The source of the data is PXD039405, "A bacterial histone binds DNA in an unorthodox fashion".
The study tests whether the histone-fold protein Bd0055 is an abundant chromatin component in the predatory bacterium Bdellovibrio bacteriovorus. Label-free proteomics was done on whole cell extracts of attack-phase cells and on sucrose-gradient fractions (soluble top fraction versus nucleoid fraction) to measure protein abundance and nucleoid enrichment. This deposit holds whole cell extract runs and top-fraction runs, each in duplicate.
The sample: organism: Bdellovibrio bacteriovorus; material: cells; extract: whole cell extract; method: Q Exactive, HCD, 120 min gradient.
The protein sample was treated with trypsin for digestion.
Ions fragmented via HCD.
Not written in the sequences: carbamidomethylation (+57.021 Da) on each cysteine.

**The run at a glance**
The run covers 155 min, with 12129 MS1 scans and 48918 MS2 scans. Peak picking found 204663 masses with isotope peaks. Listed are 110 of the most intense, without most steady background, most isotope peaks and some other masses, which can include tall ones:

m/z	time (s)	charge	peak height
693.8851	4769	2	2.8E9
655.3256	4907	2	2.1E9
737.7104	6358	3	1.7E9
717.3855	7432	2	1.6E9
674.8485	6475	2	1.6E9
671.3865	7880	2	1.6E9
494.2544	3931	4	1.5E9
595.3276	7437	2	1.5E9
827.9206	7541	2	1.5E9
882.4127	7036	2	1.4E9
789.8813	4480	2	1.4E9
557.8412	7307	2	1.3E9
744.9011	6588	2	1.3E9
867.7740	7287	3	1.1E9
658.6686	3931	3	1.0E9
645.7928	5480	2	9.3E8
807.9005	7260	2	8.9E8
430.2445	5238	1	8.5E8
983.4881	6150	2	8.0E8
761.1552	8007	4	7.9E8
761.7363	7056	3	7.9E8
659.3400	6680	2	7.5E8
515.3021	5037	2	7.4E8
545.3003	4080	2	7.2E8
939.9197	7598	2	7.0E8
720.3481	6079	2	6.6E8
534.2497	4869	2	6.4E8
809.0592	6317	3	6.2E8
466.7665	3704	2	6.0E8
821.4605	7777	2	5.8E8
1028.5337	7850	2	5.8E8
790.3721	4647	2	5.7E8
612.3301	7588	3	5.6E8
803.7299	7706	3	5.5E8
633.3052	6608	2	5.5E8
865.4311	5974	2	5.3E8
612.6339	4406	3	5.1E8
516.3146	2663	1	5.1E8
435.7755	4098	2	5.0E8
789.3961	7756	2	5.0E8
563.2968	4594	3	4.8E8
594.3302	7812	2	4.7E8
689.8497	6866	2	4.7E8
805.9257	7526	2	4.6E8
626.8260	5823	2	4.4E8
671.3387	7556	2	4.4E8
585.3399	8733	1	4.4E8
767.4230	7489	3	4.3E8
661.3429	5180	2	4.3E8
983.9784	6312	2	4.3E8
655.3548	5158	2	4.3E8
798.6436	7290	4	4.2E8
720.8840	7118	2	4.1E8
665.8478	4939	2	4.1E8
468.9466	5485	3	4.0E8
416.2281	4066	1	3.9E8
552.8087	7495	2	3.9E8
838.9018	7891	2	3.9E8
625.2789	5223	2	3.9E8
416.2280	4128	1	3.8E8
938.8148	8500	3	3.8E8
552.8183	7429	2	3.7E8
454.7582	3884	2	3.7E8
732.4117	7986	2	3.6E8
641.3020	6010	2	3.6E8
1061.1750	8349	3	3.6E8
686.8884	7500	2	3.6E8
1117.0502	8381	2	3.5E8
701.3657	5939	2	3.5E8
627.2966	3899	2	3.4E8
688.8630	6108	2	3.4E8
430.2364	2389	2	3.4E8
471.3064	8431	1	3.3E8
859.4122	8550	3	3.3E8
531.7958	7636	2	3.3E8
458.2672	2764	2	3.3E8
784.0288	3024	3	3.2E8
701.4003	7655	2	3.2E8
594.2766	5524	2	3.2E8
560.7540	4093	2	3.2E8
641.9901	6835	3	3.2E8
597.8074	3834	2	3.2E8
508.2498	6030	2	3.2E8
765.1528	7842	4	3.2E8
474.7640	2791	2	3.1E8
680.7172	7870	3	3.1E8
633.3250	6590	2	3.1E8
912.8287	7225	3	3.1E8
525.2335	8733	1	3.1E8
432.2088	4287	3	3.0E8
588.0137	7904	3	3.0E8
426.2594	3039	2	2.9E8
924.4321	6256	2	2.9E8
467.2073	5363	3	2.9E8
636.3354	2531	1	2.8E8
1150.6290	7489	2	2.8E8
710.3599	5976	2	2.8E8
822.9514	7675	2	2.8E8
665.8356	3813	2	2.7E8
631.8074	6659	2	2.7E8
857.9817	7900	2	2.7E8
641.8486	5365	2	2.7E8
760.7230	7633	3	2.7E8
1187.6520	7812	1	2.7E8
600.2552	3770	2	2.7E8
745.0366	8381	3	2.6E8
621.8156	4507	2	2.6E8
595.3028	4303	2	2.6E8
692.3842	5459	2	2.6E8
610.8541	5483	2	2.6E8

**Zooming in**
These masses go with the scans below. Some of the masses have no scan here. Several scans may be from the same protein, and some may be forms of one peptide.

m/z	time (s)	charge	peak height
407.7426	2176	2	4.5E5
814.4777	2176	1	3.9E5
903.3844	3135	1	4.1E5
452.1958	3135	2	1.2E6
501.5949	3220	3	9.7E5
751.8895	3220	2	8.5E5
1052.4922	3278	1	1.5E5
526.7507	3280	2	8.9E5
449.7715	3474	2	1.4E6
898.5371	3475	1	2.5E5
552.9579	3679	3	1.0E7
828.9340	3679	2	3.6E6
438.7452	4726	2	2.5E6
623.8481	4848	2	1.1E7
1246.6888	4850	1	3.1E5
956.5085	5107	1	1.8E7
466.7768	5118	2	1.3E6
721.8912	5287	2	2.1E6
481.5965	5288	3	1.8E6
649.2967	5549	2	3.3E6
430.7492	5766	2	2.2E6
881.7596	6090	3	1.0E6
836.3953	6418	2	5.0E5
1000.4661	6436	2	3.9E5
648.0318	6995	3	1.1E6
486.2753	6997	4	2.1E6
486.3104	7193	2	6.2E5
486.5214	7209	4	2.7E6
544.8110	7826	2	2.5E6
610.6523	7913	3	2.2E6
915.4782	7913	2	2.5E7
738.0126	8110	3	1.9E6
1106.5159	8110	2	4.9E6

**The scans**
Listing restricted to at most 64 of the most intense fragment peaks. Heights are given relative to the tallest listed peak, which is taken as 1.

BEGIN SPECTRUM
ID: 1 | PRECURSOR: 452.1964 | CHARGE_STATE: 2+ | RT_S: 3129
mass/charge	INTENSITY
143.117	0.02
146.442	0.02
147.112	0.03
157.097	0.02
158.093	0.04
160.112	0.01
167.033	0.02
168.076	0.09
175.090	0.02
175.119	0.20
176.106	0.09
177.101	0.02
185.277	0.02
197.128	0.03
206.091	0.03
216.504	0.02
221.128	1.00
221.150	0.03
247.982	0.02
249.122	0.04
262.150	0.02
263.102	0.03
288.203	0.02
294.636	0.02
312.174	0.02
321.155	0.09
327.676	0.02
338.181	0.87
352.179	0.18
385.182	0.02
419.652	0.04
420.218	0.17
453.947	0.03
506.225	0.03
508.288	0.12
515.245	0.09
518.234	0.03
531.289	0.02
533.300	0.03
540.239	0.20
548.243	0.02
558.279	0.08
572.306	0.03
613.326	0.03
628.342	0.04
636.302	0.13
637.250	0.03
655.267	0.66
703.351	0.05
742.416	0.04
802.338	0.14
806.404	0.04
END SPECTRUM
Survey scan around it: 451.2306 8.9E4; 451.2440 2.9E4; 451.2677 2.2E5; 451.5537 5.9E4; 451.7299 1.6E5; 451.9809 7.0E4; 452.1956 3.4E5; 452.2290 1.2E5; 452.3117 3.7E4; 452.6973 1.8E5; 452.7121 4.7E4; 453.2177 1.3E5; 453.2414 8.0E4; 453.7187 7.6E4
Fragment ions:
mz,ion
175.119,y1 +R
338.181,y2 +Y
540.239,y4 +SD
655.267,y5 +D
802.338,y6 +F
249.122,b2 +TF
158.093,y1-17
321.155,y2-17
637.250,y5-18
221.128,a2
263.102,internal FD
Suggested sequence: TFDSDYR
Certainty: 0.99
Protein: Pilus assembly protein (Bd0115, Q6MRG9)

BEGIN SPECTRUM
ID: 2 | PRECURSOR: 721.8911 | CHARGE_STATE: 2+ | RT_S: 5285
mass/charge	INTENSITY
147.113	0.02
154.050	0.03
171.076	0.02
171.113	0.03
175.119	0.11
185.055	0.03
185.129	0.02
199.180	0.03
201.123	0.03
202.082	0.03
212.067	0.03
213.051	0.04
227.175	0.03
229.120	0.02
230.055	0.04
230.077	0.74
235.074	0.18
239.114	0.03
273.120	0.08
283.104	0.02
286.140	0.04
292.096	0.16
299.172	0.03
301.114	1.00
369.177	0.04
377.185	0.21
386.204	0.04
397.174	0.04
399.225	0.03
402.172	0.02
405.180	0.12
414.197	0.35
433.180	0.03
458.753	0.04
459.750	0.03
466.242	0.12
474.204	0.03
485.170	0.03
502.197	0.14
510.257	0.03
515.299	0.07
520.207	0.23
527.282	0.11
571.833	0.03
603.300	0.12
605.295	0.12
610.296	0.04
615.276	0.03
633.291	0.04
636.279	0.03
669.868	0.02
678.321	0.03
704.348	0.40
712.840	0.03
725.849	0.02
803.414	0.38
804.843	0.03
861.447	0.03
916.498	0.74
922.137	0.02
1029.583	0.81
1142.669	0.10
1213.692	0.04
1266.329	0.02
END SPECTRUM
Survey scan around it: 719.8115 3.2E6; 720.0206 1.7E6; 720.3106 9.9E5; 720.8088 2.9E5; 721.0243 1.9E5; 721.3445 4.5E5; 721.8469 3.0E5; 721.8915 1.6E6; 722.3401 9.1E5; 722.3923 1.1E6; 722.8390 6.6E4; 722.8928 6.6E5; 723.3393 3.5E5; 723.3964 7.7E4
Fragment ions:
mz,ion
175.119,y1 +R
466.242,y3 +YQ
603.300,y4 +H
704.348,y5 +T
803.414,y6 +V
916.498,y7 +L
458.753,y7^2
1029.583,y8 +I
515.299,y8^2
1142.669,y9 +I
571.833,y9^2
230.077,b2 +DN
301.114,b3 +A
414.197,b4 +I
527.282,b5 +I
212.067,b2-18
213.051,b2-17
283.104,b3-18
397.174,b4-17
510.257,b5-17
202.082,a2
273.120,a3
386.204,a4
185.129,internal AI
199.180,internal II-28
201.123,internal VT
227.175,internal II
239.114,internal TH
299.172,internal NAI
Suggested sequence: DNAIILVTHYQR
Certainty: 0.99
Protein: Iron-regulated ABC transporter ATPase subunit SufC (sufC, Q6MRA5)

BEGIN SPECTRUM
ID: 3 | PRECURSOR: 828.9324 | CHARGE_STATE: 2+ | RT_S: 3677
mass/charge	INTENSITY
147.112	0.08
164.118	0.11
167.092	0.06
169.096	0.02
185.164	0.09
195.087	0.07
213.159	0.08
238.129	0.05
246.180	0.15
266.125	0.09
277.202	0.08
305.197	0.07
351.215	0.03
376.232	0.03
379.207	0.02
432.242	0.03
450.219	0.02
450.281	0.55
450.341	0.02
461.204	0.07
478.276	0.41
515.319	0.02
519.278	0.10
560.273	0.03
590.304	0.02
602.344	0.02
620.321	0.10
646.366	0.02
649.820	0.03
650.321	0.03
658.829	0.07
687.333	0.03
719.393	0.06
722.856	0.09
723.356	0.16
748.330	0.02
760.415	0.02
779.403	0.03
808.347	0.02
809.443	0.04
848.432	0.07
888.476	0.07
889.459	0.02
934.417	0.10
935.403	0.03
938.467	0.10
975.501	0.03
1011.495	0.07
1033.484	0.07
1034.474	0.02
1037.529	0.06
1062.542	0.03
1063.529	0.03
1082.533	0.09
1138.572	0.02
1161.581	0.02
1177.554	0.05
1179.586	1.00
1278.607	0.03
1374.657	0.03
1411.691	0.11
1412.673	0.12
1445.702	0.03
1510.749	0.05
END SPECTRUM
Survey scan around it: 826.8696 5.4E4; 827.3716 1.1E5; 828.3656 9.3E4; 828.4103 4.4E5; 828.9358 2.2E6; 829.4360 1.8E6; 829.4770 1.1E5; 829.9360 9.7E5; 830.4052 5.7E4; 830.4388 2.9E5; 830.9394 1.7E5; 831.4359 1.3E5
Fragment ions:
mz,ion
147.112,y1 +K
246.180,y2 +V
432.242,y4 +GE
519.278,y5 +S
620.321,y6 +T
719.393,y7 +V
848.432,y8 +E
1011.495,y9 +Y
1082.533,y10 +A
1179.586,y11 +P
590.304,y11^2
658.829,y12^2 +H
687.333,y13^2 +G
722.856,y14^2 +A
779.403,y15^2 +L
213.159,b2 +VL
478.276,b5 +AGH
646.366,b7 +PA
938.467,b9 +YE
1037.529,b10 +V
1138.572,b11 +T
1411.691,b14 +SGE
1510.749,b15 +V
1161.581,y11-18
649.820,y12-18^2
650.321,y12-17^2
185.164,a2
450.281,a5
167.092,internal GH-28
169.096,internal PA
195.087,internal GH
266.125,internal AGH
379.207,internal LAGH
461.204,internal PAYE
560.273,internal PAYEV
723.356,y14^2 isotope
Suggested sequence: VLAGHPAYEVTSGEVK
Certainty: 0.99
Protein: Iron-regulated ABC transporter ATPase subunit SufC (sufC, Q6MRA5)

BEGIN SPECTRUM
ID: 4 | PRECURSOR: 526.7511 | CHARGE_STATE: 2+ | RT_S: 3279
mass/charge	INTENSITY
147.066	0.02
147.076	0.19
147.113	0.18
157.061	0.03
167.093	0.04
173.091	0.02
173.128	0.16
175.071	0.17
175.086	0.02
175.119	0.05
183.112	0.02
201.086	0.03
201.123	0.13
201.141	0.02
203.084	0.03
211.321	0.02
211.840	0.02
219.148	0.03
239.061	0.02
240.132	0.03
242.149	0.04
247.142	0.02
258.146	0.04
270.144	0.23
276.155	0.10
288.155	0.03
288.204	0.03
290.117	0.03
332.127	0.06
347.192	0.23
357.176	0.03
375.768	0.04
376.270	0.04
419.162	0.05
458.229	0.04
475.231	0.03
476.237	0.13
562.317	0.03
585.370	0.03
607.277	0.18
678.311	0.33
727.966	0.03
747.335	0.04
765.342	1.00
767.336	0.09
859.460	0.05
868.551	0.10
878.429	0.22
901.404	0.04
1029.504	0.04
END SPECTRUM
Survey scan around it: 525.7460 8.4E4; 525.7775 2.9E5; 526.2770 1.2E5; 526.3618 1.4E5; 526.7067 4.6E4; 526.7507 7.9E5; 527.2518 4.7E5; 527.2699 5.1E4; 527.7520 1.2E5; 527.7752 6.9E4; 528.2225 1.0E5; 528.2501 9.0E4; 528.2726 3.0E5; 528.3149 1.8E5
Fragment ions:
mz,ion
147.113,y1 +K
276.155,y2 +E
347.192,y3 +A
476.237,y4 +E
607.277,y5 +M
678.311,y6 +A
765.342,y7 +S
878.429,y8 +L
175.071,b2 +SS
288.155,b3 +L
258.146,y2-18
458.229,y4-18
747.335,y7-18
157.061,b2-18
270.144,b3-18
357.176,b4-18
147.076,a2
173.091,internal EA-28
173.128,internal SL-28
183.112,internal SL-18
201.086,internal EA
201.123,internal SL
203.084,internal AM
290.117,internal SAM
332.127,internal AME
419.162,internal SAME
Suggested sequence: SSLSAMEAEK
Certainty: 0.99
Protein: DUF2799 domain-containing protein (Bd3567, Q6MHH7)

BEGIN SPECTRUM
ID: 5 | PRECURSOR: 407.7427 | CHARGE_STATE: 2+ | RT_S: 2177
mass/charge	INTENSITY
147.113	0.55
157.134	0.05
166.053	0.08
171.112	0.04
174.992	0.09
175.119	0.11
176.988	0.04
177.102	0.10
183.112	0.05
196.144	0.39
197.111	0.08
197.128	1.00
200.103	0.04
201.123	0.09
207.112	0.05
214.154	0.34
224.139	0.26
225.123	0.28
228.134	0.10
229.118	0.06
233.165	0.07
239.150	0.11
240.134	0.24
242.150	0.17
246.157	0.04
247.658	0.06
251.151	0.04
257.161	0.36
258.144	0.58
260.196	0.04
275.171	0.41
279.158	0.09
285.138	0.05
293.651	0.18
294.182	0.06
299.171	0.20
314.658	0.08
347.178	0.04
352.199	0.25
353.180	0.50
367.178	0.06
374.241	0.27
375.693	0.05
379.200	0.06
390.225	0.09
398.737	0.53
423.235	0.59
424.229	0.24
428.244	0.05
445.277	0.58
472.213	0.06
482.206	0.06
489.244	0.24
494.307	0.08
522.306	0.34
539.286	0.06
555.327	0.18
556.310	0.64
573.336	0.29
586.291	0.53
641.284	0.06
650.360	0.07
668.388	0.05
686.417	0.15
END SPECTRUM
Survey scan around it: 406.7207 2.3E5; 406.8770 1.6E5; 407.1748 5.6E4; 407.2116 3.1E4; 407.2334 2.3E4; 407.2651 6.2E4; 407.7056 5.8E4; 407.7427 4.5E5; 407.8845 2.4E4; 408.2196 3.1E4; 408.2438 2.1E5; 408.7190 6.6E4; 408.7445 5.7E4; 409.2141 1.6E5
Fragment ions:
mz,ion
147.113,y1 +K
275.171,y2 +Q
374.241,y3 +V
445.277,y4 +A
573.336,y5 +Q
686.417,y6 +L
242.150,b2 +QL
257.161,y2-18
258.144,y2-17
556.310,y5-17
224.139,b2-18
225.123,b2-17
352.199,b3-18
353.180,b3-17
423.235,b4-18
522.306,b5-18
650.360,b6-18
214.154,a2
398.737,precursor-18^2
171.112,internal AV
200.103,internal QA
228.134,internal VQ
299.171,internal QAV
Suggested sequence: QLQAVQK
Certainty: 0.99
Protein: Ribosomal RNA large subunit methyltransferase K/L-like methyltransferase domain-containing protein (Bd2362, Q6MKM6)

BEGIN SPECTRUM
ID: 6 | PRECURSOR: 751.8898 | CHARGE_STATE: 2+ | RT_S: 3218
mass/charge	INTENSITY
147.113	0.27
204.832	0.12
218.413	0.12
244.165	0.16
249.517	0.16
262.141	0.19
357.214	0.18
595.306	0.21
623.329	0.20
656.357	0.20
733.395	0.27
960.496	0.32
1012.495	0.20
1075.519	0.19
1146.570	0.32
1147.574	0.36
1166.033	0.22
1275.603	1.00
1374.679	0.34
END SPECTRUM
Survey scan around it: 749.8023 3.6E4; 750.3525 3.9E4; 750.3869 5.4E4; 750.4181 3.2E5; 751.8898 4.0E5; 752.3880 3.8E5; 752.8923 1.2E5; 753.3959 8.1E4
Fragment ions:
mz,ion
147.113,y1 +K
262.141,y2 +D
960.496,y8
1075.519,y9 +D
1146.570,y10 +A
1275.603,y11 +E
1374.679,y12 +V
357.214,b3 +KVE
656.357,b6 +ADI
1147.574,y10 isotope
Suggested sequence: KVEADIQESQLDK
Certainty: 0.99
Protein: DUF2799 domain-containing protein (Bd3567, Q6MHH7)

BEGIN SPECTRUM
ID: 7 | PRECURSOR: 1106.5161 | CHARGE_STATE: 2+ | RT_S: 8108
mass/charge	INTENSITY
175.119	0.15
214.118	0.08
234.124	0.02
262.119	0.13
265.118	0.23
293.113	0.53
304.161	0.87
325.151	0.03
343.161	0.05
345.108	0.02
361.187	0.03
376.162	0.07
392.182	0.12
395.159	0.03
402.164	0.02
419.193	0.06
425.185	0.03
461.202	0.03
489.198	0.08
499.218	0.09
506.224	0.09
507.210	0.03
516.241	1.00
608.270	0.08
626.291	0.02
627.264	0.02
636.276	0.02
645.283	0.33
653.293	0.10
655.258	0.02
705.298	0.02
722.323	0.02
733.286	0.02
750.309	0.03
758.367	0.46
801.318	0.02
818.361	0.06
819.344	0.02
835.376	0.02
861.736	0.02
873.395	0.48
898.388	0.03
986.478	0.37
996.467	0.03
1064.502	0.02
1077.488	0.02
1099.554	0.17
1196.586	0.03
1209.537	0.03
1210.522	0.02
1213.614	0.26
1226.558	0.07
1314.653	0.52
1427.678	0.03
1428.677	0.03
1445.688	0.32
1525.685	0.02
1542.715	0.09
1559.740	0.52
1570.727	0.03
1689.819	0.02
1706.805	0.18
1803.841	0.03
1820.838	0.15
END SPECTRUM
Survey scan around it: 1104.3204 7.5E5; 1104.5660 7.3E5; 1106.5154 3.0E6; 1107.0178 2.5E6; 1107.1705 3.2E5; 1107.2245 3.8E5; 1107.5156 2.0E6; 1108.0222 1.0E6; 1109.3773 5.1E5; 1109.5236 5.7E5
Fragment ions:
mz,ion
175.119,y1 +R
304.161,y2 +E
419.193,y3 +D
516.241,y4 +P
645.283,y5 +E
758.367,y6 +L
873.395,y7 +D
986.478,y8 +L
1099.554,y9 +L
1213.614,y10 +N
1314.653,y11 +T
1445.688,y12 +M
1559.740,y13 +N
1706.805,y14 +F
1820.838,y15 +N
293.113,b2 +YE
392.182,b3 +V
506.224,b4 +N
653.293,b5 +F
1226.558,b10
402.164,y3-17
499.218,y4-17
1196.586,y10-17
1427.678,y12-18
1428.677,y12-17
1542.715,y13-17
489.198,b4-17
750.309,b6-17
265.118,a2
214.118,internal VN
234.124,internal NF-28
262.119,internal NF
325.151,internal EVN-18
343.161,internal EVN
361.187,internal VNF
376.162,internal NFN
Suggested sequence: YEVNFNMTNLLDLEPDER
Certainty: 0.99
Protein: Iron-regulated ABC transporter ATPase subunit SufC (sufC, Q6MRA5)

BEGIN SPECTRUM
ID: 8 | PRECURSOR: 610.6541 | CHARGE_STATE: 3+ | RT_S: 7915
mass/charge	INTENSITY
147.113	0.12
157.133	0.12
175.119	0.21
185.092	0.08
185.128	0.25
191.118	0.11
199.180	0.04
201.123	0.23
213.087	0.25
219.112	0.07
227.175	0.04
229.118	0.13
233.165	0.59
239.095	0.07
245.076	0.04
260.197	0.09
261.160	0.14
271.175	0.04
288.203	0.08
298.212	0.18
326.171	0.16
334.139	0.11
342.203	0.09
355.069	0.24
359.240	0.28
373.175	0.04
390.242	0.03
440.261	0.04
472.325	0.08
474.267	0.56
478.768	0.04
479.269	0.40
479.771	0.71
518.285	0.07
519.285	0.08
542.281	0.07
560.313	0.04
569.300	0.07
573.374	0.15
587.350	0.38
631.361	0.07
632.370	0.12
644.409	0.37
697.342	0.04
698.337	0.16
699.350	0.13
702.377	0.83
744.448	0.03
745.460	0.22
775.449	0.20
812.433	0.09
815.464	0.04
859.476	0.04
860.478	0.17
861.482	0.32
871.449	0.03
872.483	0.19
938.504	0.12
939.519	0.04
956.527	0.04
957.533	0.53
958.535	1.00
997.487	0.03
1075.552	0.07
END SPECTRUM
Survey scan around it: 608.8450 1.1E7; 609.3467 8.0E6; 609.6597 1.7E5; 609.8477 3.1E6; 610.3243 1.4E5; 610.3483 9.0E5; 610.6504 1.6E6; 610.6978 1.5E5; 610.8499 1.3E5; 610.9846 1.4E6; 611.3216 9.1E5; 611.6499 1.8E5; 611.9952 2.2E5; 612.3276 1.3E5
Fragment ions:
mz,ion
175.119,y1 +R
288.203,y2 +L
359.240,y3 +A
474.267,y4 +D
587.350,y5 +I
702.377,y6 +D
815.464,y7 +L
872.483,y8 +G
185.128,b2 +LA
298.212,b3 +L
271.175,y2-17
997.487,b10-18
157.133,a2
342.203,internal LLD
Suggested sequence: LALLDETDSGLDIDALR
Certainty: 0.99
Protein: Iron-regulated ABC transporter ATPase subunit SufC (sufC, Q6MRA5)

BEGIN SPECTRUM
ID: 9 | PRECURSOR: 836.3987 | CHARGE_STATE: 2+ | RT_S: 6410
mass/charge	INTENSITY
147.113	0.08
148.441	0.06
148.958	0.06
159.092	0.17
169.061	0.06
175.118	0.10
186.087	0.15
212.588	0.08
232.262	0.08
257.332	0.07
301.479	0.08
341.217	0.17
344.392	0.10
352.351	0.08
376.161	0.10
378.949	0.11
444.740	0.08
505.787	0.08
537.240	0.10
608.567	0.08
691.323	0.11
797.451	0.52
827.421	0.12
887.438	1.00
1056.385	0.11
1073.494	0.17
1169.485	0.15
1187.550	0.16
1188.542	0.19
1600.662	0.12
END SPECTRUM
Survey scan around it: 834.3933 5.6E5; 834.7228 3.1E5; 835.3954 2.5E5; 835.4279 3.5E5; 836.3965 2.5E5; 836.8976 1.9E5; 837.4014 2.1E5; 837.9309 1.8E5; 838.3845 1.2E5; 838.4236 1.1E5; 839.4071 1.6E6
Fragment ions:
mz,ion
175.118,y1 +R
691.323,y5
887.438,y7 +PV
1073.494,y9 +AD
1187.550,y10 +N
186.087,b2 +GQ
169.061,b2-17
159.092,imm W
Suggested sequence: GQWLNADPVLNECR
Certainty: 0.90
Protein: DUF2799 domain-containing protein (Bd3567, Q6MHH7)

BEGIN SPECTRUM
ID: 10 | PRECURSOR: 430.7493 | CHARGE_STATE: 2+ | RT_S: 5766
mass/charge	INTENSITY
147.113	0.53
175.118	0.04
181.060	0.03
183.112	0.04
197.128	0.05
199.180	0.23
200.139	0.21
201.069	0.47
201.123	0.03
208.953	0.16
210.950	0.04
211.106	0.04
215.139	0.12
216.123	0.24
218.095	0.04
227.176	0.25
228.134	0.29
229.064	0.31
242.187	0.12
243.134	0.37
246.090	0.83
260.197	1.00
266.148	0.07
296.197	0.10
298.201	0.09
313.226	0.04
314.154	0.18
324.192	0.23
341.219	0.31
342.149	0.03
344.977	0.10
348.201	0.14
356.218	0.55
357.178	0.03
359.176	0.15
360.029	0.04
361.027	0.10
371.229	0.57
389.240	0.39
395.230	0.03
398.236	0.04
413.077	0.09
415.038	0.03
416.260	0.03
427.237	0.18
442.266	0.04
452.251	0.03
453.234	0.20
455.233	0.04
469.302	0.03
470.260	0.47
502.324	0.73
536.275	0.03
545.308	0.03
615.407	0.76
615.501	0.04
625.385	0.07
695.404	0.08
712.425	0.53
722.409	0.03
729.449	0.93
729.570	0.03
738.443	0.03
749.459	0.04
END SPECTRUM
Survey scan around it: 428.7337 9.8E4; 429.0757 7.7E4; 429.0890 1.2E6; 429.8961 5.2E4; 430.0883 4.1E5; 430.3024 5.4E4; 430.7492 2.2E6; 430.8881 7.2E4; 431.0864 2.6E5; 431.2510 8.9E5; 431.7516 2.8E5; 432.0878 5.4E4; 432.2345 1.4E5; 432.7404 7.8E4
Fragment ions:
mz,ion
147.113,y1 +K
260.197,y2 +I
389.240,y3 +E
502.324,y4 +L
615.407,y5 +L
729.449,y6 +N
246.090,b2 +MN
359.176,b3 +L
242.187,y2-18
371.229,y3-18
712.425,y6-17
229.064,b2-17
342.149,b3-17
455.233,b4-17
218.095,a2
199.180,internal LL-28
200.139,internal NL-28
215.139,internal LE-28
227.176,internal LL
228.134,internal NL
243.134,internal LE
341.219,internal NLL
356.218,internal LLE
469.302,internal LLEI
470.260,internal NLLE
Suggested sequence: MNLLEIK
Certainty: 0.99
Protein: Iron-regulated ABC transporter ATPase subunit SufC (sufC, Q6MRA5)

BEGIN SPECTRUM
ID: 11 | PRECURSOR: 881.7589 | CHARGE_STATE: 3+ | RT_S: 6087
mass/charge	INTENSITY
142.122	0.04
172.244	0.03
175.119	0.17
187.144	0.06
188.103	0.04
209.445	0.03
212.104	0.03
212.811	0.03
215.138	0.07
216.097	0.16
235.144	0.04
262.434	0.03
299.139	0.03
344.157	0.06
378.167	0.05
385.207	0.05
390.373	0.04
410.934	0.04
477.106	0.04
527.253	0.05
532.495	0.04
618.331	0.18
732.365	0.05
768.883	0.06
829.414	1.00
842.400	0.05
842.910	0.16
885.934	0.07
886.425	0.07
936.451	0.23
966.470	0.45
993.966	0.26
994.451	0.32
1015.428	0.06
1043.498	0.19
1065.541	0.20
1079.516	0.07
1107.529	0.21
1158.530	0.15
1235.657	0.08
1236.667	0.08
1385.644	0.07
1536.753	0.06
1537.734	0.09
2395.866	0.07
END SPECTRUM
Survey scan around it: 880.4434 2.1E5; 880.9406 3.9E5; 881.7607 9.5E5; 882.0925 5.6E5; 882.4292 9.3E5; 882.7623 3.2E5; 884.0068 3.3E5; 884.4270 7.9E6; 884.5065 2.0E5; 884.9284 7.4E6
Fragment ions:
mz,ion
175.119,y1 +R
618.331,y5
732.365,y7 +GG
829.414,y8 +P
966.470,y9 +H
1065.541,y10 +V
1235.657,y12 +GL
1536.753,y15 +GED
768.883,y15^2
842.400,y16^2 +F
885.934,y17^2 +S
936.451,y18^2 +T
993.966,y19^2 +D
1043.498,y20^2 +V
215.138,b2 +LT
1107.529,b11
187.144,a2
188.103,internal TN-28
212.104,internal PGG
216.097,internal TN
344.157,internal NTGA
385.207,internal DGLV
1236.667,y12 isotope
Suggested sequence: LTNTGAVDTSFGEDGLVHPGGNLTDR
Certainty: 0.99
Protein: Uncharacterized protein (Bd1888, Q6MLW5)

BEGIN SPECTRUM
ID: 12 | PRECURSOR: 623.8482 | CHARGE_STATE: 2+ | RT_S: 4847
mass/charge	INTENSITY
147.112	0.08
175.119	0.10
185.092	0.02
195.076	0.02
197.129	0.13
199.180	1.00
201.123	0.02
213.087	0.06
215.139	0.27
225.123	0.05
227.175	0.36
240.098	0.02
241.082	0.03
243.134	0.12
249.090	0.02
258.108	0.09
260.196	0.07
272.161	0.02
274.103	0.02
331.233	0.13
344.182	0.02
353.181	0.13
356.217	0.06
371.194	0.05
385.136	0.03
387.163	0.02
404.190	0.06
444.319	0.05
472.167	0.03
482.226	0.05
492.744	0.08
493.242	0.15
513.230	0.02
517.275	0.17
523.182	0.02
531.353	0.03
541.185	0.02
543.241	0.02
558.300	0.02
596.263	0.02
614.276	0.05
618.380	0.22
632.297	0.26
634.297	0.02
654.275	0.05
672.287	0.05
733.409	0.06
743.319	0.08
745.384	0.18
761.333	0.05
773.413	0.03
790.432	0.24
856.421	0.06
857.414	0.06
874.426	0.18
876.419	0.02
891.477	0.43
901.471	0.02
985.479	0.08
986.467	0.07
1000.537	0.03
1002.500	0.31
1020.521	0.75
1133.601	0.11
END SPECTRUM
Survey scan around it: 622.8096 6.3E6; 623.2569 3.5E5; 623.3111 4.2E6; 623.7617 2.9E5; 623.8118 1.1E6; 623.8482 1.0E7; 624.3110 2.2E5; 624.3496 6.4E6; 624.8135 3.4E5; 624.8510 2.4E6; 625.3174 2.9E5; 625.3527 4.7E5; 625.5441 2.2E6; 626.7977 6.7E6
Fragment ions:
mz,ion
147.112,y1 +K
260.196,y2 +L
331.233,y3 +A
444.319,y4 +L
531.353,y5 +S
618.380,y6 +S
733.409,y7 +D
790.432,y8 +G
891.477,y9 +T
1020.521,y10 +E
1133.601,y11 +I
227.175,b2 +II
356.217,b3 +E
1002.500,y10-18
558.300,y11-18^2
199.180,a2
201.123,internal SL
272.161,internal SLA
274.103,internal TGD
344.182,internal IET
Suggested sequence: IIETGDSSLALK
Certainty: 0.99
Protein: Iron-regulated ABC transporter ATPase subunit SufC (sufC, Q6MRA5)
Another precursor seems to contribute: EIQEIDLNDR, charge 2, m/z 622.81; its peaks: y1 175.119, b2 243.134, b3 371.194, y3 404.190, y4 517.275, y5 632.297, y6 745.384, y7 874.426

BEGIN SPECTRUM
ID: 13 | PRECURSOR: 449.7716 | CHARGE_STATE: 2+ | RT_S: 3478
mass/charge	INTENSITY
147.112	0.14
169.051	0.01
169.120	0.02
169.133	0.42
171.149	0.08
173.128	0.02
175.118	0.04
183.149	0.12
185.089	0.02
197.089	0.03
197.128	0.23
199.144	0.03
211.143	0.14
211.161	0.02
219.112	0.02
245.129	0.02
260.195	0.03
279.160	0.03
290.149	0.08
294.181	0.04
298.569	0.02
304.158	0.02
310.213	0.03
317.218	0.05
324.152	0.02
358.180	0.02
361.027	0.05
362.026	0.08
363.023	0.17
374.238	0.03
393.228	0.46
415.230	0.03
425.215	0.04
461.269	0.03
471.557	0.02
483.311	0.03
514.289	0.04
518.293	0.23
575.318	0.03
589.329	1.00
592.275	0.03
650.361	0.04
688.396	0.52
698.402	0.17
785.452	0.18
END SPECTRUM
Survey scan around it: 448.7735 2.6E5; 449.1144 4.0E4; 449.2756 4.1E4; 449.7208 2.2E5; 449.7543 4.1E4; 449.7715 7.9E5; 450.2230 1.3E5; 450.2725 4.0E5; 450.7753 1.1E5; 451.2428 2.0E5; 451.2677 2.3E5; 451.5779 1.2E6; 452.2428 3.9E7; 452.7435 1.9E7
Fragment ions:
mz,ion
147.112,y1 +K
260.195,y2 +L
317.218,y3 +G
374.238,y4 +G
461.269,y5 +S
518.293,y6 +G
589.329,y7 +A
688.396,y8 +V
785.452,y9 +P
393.228,y9^2
211.143,b2 +LP
310.213,b3 +V
183.149,a2
169.133,internal PV-28
197.128,internal PV
Suggested sequence: LPVAGSGGLK
Certainty: 0.99
Protein: Ribosomal RNA large subunit methyltransferase K/L-like methyltransferase domain-containing protein (Bd2362, Q6MKM6)

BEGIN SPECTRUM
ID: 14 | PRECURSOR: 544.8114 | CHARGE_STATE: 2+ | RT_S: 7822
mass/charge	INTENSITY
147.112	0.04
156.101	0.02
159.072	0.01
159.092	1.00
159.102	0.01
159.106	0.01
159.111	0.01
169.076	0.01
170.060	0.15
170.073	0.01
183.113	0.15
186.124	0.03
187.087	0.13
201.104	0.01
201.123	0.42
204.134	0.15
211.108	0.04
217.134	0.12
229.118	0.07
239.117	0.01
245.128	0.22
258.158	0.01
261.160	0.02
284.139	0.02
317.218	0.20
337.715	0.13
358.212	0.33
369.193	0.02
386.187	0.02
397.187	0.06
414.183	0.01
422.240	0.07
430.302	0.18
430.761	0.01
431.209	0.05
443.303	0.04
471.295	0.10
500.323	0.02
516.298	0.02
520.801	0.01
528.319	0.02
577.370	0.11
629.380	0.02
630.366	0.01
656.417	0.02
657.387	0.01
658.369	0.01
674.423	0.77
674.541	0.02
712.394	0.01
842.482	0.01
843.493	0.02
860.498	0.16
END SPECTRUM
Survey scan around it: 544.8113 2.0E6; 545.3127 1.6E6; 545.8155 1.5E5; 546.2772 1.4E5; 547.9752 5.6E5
Fragment ions:
mz,ion
147.112,y1 +K
204.134,y2 +G
317.218,y3 +L
430.302,y4 +L
577.370,y5 +F
674.423,y6 +P
337.715,y6^2
860.498,y7 +W
229.118,b2 +EV
186.124,y2-18
422.240,y7-17^2
211.108,b2-18
397.187,b3-18
201.123,a2
217.134,internal PF-28
245.128,internal PF
261.160,internal FL
284.139,internal WP
358.212,internal PFL
431.209,internal WPF
471.295,internal PFLL
528.319,internal PFLLG
159.092,imm W
Suggested sequence: EVWPFLLGK
Certainty: 0.99
Protein: Ribosomal RNA large subunit methyltransferase K/L-like methyltransferase domain-containing protein (Bd2362, Q6MKM6)

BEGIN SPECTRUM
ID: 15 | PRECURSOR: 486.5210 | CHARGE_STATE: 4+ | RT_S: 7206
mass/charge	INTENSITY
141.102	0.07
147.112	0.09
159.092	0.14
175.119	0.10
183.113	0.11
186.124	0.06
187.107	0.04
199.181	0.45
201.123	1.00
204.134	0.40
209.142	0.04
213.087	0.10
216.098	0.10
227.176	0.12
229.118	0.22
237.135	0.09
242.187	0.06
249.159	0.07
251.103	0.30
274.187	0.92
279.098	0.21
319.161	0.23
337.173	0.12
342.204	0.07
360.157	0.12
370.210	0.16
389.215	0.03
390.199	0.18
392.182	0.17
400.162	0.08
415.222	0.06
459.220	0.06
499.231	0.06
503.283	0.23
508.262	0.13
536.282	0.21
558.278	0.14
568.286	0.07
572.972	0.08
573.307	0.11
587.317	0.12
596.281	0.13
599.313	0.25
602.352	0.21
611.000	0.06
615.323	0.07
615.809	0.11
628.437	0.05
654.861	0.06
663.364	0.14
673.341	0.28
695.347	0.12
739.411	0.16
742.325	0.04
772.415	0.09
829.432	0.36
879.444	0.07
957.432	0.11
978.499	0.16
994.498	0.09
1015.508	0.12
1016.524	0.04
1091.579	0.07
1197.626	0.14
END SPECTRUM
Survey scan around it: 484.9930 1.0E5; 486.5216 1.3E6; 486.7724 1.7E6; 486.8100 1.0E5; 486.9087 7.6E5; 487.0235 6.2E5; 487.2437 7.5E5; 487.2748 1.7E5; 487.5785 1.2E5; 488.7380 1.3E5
Fragment ions:
mz,ion
147.112,y1 +K
204.134,y2 +G
319.161,y3 +N(deam)
390.199,y4 +A
503.283,y5 +L
602.352,y6 +V
739.411,y7 +H
370.210,y7^2
1197.626,y11
599.313,y11^2
663.364,y12^2 +K
572.972,y15^3 +DYI
227.176,b2 +LL
342.204,b3 +D
186.124,y2-18
187.107,y2-17
199.181,a2
360.157,internal PDF
392.182,internal LDY
459.220,internal PDFV
499.231,internal DFVH
596.281,internal PDFVH
695.347,internal PDFVHV
573.307,y15^3 isotope
Suggested sequence: LLDYIKPDFVHVLAN(deam)GK
Certainty: 0.99
Protein: Iron-regulated ABC transporter ATPase subunit SufC (sufC, Q6MRA5)

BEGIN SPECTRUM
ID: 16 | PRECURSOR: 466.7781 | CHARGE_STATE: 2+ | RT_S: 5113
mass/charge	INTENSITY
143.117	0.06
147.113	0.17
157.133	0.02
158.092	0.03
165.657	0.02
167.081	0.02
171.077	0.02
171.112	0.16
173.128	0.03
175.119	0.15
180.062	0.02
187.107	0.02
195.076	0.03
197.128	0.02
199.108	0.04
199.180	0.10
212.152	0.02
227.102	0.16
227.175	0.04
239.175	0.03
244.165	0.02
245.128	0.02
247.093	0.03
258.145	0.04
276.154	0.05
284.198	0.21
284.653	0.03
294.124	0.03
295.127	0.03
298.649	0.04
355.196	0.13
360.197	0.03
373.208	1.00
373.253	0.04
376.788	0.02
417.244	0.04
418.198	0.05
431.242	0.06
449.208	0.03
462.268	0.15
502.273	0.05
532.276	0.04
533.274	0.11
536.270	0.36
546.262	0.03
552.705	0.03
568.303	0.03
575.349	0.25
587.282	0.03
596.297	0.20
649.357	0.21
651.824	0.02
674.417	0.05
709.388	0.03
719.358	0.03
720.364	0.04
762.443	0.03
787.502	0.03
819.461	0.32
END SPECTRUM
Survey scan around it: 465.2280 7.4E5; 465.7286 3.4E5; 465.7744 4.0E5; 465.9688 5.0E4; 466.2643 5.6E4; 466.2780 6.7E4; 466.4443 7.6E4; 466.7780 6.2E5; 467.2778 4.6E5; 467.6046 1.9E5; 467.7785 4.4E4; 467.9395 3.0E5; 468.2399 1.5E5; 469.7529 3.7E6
Fragment ions:
mz,ion
147.113,y1 +K
276.154,y2 +E
373.208,y3 +P
536.270,y4 +Y
649.357,y5 +L
762.443,y6 +I
819.461,y7 +G
171.112,b2 +LG
284.198,b3 +I
258.145,y2-18
355.196,y3-18
143.117,a2
199.108,internal PE-28
199.180,internal IL-28
227.102,internal PE
227.175,internal IL
Suggested sequence: LGILYPEK
Certainty: 0.99
Protein: Ribosomal RNA large subunit methyltransferase K/L-like methyltransferase domain-containing protein (Bd2362, Q6MKM6)

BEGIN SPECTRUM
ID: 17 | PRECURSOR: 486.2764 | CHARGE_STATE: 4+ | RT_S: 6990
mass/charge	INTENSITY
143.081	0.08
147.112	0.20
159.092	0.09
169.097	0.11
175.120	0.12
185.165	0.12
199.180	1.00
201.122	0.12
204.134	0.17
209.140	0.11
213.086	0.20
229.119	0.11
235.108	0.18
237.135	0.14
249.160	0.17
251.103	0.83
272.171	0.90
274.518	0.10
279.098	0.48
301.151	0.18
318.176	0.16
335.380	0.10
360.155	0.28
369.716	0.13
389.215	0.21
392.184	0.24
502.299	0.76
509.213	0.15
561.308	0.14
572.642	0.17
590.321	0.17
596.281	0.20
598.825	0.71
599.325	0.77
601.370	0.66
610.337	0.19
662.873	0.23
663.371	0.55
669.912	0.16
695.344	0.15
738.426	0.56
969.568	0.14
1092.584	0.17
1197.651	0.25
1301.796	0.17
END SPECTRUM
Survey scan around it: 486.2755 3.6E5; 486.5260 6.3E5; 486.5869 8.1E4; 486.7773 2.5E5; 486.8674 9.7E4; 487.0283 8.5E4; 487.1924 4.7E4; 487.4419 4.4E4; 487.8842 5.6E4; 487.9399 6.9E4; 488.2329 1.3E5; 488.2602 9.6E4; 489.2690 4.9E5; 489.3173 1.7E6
Relative to scan 15, this peptide measures about 0.98 Da lighter. Shared peaks include scan 15's y1 and y2. Shifted by that mass: that scan's y3 to 318.176, y4 to 389.215, y5 to 502.299, y6 to 601.370, y7 to 738.426.
Fragment ions:
mz,ion
147.112,y1 +K
204.134,y2 +G
318.176,y3 +N
389.215,y4 +A
502.299,y5 +L
601.370,y6 +V
738.426,y7 +H
369.716,y7^2
598.825,y11^2
662.873,y12^2 +K
572.642,y15^3 +DYI
610.337,y16^3 +L
599.325,b16^3
301.151,y3-17
199.180,a2
201.122,internal LD-28
209.140,internal VH-28
213.086,internal PD
229.119,internal LD
237.135,internal VH
251.103,internal DY-28
279.098,internal DY
360.155,internal PDF
392.184,internal LDY
596.281,internal PDFVH
Suggested sequence: LLDYIKPDFVHVLANGK
Certainty: 0.99
Protein: Iron-regulated ABC transporter ATPase subunit SufC (sufC, Q6MRA5)

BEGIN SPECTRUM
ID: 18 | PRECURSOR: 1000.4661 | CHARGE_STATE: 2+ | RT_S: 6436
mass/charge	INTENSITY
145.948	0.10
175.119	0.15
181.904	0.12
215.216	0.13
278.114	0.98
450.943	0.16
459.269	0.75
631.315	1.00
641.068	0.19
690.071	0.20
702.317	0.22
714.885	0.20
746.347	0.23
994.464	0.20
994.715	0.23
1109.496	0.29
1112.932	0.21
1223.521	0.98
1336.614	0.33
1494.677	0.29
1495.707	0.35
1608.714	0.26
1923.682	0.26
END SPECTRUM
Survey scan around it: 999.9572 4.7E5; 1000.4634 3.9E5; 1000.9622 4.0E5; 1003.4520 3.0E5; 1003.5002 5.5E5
Fragment ions:
mz,ion
175.119,y1 +R
459.269,y4 +GVQ
631.315,y6 +GD
746.347,y7 +D
994.464,y9 +TF
1223.521,y11 +DN
1336.614,y12 +L
1494.677,y14 +GT
1608.714,y15 +N
278.114,b2 +YN
Suggested sequence: YNLNGTLDNTFDGDGVQR with an M+1 precursor
Certainty: 0.98
Protein: Uncharacterized protein (Bd1888, Q6MLW5)

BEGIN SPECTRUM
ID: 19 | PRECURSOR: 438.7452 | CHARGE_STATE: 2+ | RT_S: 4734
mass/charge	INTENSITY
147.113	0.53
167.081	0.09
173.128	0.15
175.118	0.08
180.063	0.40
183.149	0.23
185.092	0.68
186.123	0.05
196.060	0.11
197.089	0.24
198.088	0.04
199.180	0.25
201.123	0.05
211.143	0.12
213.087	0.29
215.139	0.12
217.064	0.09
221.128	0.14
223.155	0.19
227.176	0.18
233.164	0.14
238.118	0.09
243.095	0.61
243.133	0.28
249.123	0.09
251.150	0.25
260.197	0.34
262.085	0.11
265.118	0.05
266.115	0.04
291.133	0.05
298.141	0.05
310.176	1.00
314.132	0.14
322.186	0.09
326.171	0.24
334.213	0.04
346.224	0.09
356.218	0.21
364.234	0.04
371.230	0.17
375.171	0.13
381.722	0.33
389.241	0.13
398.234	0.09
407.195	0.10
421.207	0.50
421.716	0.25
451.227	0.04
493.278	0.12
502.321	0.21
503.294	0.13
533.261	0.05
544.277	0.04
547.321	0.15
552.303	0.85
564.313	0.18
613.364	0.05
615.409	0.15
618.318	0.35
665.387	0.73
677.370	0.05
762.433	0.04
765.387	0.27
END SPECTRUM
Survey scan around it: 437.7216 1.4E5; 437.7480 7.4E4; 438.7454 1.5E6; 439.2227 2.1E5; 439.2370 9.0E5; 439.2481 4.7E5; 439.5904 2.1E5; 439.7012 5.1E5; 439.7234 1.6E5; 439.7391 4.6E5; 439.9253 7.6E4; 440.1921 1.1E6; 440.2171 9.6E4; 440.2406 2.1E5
Against scan 10, this peptide measures about 15.99 Da heavier. Shared peaks include scan 10's y1, y2, y3, y4 and y5. Shifted by that mass: scan 10's b2 to 262.085, b3 to 375.171.
Fragment ions:
mz,ion
147.113,y1 +K
260.197,y2 +I
389.241,y3 +E
502.321,y4 +L
615.409,y5 +L
262.085,b2 +M(ox)N
375.171,b3 +L
371.230,y3-18
356.218,y6-18^2
198.088,b2-64
Suggested sequence: M(ox)NLLEIK
Certainty: 0.95
Protein: Iron-regulated ABC transporter ATPase subunit SufC (sufC, Q6MRA5)

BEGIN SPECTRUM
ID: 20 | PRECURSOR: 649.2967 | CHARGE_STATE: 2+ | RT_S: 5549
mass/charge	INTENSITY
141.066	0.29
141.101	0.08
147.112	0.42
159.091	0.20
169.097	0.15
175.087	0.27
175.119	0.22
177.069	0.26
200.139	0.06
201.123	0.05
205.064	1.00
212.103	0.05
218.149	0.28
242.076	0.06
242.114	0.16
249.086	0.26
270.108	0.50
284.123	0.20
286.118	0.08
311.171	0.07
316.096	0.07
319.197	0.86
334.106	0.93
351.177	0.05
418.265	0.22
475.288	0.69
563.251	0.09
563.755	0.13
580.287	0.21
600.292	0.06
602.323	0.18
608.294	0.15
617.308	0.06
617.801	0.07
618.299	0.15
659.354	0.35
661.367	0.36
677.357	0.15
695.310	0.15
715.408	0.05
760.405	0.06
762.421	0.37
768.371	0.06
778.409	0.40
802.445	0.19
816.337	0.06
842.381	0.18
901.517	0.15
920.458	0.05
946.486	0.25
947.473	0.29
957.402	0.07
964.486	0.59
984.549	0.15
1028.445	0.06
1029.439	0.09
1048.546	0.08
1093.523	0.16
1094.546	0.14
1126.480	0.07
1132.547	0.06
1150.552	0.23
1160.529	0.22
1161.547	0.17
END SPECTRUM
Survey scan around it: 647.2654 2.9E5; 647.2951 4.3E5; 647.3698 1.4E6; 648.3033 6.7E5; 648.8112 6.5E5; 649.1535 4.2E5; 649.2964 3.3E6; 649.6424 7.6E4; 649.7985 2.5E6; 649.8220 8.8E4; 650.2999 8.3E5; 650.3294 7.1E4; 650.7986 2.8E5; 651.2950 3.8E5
Fragment ions: none
Suggested sequence: no confident match

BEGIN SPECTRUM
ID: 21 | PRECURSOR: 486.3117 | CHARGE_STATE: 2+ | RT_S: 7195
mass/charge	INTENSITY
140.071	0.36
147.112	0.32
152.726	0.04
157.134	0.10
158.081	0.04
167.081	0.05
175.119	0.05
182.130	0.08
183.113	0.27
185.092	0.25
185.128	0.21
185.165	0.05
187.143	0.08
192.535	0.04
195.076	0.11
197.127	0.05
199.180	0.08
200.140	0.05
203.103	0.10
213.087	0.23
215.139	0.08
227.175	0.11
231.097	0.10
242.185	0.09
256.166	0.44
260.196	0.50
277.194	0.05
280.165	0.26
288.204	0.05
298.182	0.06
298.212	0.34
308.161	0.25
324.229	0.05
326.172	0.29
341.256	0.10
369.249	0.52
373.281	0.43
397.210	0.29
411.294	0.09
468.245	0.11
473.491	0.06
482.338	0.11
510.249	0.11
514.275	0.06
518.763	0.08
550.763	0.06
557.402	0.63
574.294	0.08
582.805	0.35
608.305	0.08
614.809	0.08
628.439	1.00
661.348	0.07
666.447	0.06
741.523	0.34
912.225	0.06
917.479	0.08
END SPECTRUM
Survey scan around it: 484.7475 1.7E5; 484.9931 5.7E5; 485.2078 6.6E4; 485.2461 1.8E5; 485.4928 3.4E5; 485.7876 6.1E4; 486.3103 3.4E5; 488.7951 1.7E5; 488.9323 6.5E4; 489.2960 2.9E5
Fragment ions:
mz,ion
147.112,y1 +K
260.196,y2 +L
373.281,y3 +L
557.402,y5 +AI
628.439,y6 +A
741.523,y7 +L
231.097,b2 +ET
242.185,y2-18
213.087,b2-18
326.172,b3-18
397.210,b4-18
468.245,b5-18
203.103,a2
157.134,internal LA-28
185.128,internal LA
187.143,internal TL-28
197.127,internal TL-18
199.180,internal IL-28
215.139,internal TL
227.175,internal IL
256.166,internal LAA
298.212,internal AIL
369.249,internal LAAI
411.294,internal AILL
Suggested sequence: ETLAAILLK
Certainty: 0.99
Protein: Ribosomal RNA large subunit methyltransferase K/L-like methyltransferase domain-containing protein (Bd2362, Q6MKM6)

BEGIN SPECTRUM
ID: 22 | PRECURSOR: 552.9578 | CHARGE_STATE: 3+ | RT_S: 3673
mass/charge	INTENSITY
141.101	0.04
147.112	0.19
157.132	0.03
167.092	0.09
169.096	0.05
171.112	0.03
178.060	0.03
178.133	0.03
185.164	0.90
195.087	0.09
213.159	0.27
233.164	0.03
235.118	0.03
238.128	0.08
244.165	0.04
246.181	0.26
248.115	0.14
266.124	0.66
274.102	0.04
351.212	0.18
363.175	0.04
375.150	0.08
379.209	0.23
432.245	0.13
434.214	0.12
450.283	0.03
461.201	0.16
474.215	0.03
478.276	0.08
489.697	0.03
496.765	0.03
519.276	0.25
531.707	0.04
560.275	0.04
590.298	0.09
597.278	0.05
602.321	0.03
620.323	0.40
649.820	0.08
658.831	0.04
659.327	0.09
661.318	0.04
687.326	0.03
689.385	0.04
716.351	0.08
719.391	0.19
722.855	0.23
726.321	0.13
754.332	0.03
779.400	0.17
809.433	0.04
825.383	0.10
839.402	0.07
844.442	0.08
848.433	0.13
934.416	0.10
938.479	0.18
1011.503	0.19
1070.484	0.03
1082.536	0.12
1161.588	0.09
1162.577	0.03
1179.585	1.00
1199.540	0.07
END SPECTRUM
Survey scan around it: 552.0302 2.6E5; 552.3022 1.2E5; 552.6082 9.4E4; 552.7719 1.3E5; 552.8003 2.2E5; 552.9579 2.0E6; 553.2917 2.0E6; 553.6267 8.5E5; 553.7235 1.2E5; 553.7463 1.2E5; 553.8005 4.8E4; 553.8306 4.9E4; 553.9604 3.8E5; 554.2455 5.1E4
The same neutral mass as scan 3, in a different charge state and at about the same time. Recurring here: scan 3's y8, y9, y10, y11, y11^2, y12^2, y14^2 and y15^2.
Fragment ions:
mz,ion
147.112,y1 +K
246.181,y2 +V
432.245,y4 +GE
519.276,y5 +S
620.323,y6 +T
719.391,y7 +V
848.433,y8 +E
1011.503,y9 +Y
1082.536,y10 +A
1179.585,y11 +P
590.298,y11^2
658.831,y12^2 +H
722.855,y14^2 +AG
779.400,y15^2 +L
213.159,b2 +VL
478.276,b5 +AGH
809.433,b8 +PAY
938.479,b9 +E
1161.588,y11-18
649.820,y12-18^2
185.164,a2
450.283,a5
141.101,internal PA-28
167.092,internal GH-28
169.096,internal PA
195.087,internal GH
235.118,internal HP
266.124,internal AGH
274.102,internal SGE
363.175,internal AGHP
375.150,internal TSGE
379.209,internal LAGH
461.201,internal PAYE
560.275,internal PAYEV
661.318,internal PAYEVT
Suggested sequence: VLAGHPAYEVTSGEVK
Certainty: 0.99
Protein: Iron-regulated ABC transporter ATPase subunit SufC (sufC, Q6MRA5)

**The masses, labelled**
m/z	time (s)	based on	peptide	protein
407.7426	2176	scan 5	QLQAVQK	Ribosomal RNA large subunit methyltransferase K/L-like methyltransferase domain-containing protein (Q6MKM6)
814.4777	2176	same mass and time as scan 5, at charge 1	QLQAVQK	Ribosomal RNA large subunit methyltransferase K/L-like methyltransferase domain-containing protein (Q6MKM6)
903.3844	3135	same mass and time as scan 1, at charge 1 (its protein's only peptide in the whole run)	TFDSDYR	Pilus assembly protein (Q6MRG9) (rests on one peptide)
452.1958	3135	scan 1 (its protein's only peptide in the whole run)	TFDSDYR	Pilus assembly protein (Q6MRG9) (rests on one peptide)
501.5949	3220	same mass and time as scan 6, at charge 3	KVEADIQESQLDK	DUF2799 domain-containing protein (Q6MHH7)
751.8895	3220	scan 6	KVEADIQESQLDK	DUF2799 domain-containing protein (Q6MHH7)
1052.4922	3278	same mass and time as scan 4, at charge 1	SSLSAMEAEK	DUF2799 domain-containing protein (Q6MHH7)
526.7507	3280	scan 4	SSLSAMEAEK	DUF2799 domain-containing protein (Q6MHH7)
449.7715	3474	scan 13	LPVAGSGGLK	Ribosomal RNA large subunit methyltransferase K/L-like methyltransferase domain-containing protein (Q6MKM6)
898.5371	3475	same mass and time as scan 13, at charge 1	LPVAGSGGLK	Ribosomal RNA large subunit methyltransferase K/L-like methyltransferase domain-containing protein (Q6MKM6)
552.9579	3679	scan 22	VLAGHPAYEVTSGEVK	sufC
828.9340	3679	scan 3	VLAGHPAYEVTSGEVK	sufC
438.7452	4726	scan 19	M(ox)NLLEIK	sufC
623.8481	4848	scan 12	IIETGDSSLALK	sufC
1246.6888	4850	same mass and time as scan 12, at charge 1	IIETGDSSLALK	sufC
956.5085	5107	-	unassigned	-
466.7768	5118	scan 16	LGILYPEK	Ribosomal RNA large subunit methyltransferase K/L-like methyltransferase domain-containing protein (Q6MKM6)
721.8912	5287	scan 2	DNAIILVTHYQR	sufC
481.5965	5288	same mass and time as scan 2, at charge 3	DNAIILVTHYQR	sufC
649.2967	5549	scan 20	unassigned	-
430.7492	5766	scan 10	MNLLEIK	sufC
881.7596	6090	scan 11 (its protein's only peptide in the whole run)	LTNTGAVDTSFGEDGLVHPGGNLTDR	Uncharacterized protein (Q6MLW5) (rests on one peptide)
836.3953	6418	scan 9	GQWLNADPVLNECR	DUF2799 domain-containing protein (Q6MHH7)
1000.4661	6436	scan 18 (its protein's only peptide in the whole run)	YNLNGTLDNTFDGDGVQR with an M+1 precursor	Uncharacterized protein (Q6MLW5) (rests on one peptide)
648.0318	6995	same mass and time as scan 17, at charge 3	LLDYIKPDFVHVLANGK	sufC
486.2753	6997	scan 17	LLDYIKPDFVHVLANGK	sufC
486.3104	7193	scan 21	ETLAAILLK	Ribosomal RNA large subunit methyltransferase K/L-like methyltransferase domain-containing protein (Q6MKM6)
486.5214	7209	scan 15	LLDYIKPDFVHVLAN(deam)GK	sufC
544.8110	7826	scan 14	EVWPFLLGK	Ribosomal RNA large subunit methyltransferase K/L-like methyltransferase domain-containing protein (Q6MKM6)
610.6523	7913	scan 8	LALLDETDSGLDIDALR	sufC
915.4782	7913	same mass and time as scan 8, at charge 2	LALLDETDSGLDIDALR	sufC
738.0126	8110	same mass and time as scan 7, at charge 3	YEVNFNMTNLLDLEPDER	sufC
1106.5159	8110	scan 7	YEVNFNMTNLLDLEPDER	sufC

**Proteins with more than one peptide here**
- Scans 2, 3, 7, 8, 10, 12, 15, 17, 19 and 22: 7 peptides of Iron-regulated ABC transporter ATPase subunit SufC (sufC, Q6MRA5). These scans cover residues 1-7, 48-81, 172-188 and 201-241 of its 252 residues.
- Scans 4, 6 and 9: 3 peptides of DUF2799 domain-containing protein (Bd3567, Q6MHH7). These scans cover residues 44-70 and 189-198 of its 272 residues.
- Scans 5, 13, 14, 16 and 21: 5 peptides of Ribosomal RNA large subunit methyltransferase K/L-like methyltransferase domain-containing protein (Bd2362, Q6MKM6). These scans cover residues 22-30, 181-189, 286-292, 329-338 and 353-360 of its 393 residues.
- Scans 11 and 18: 2 peptides of Uncharacterized protein (Bd1888, Q6MLW5). These scans cover residues 340-357 and 760-785 of its 873 residues.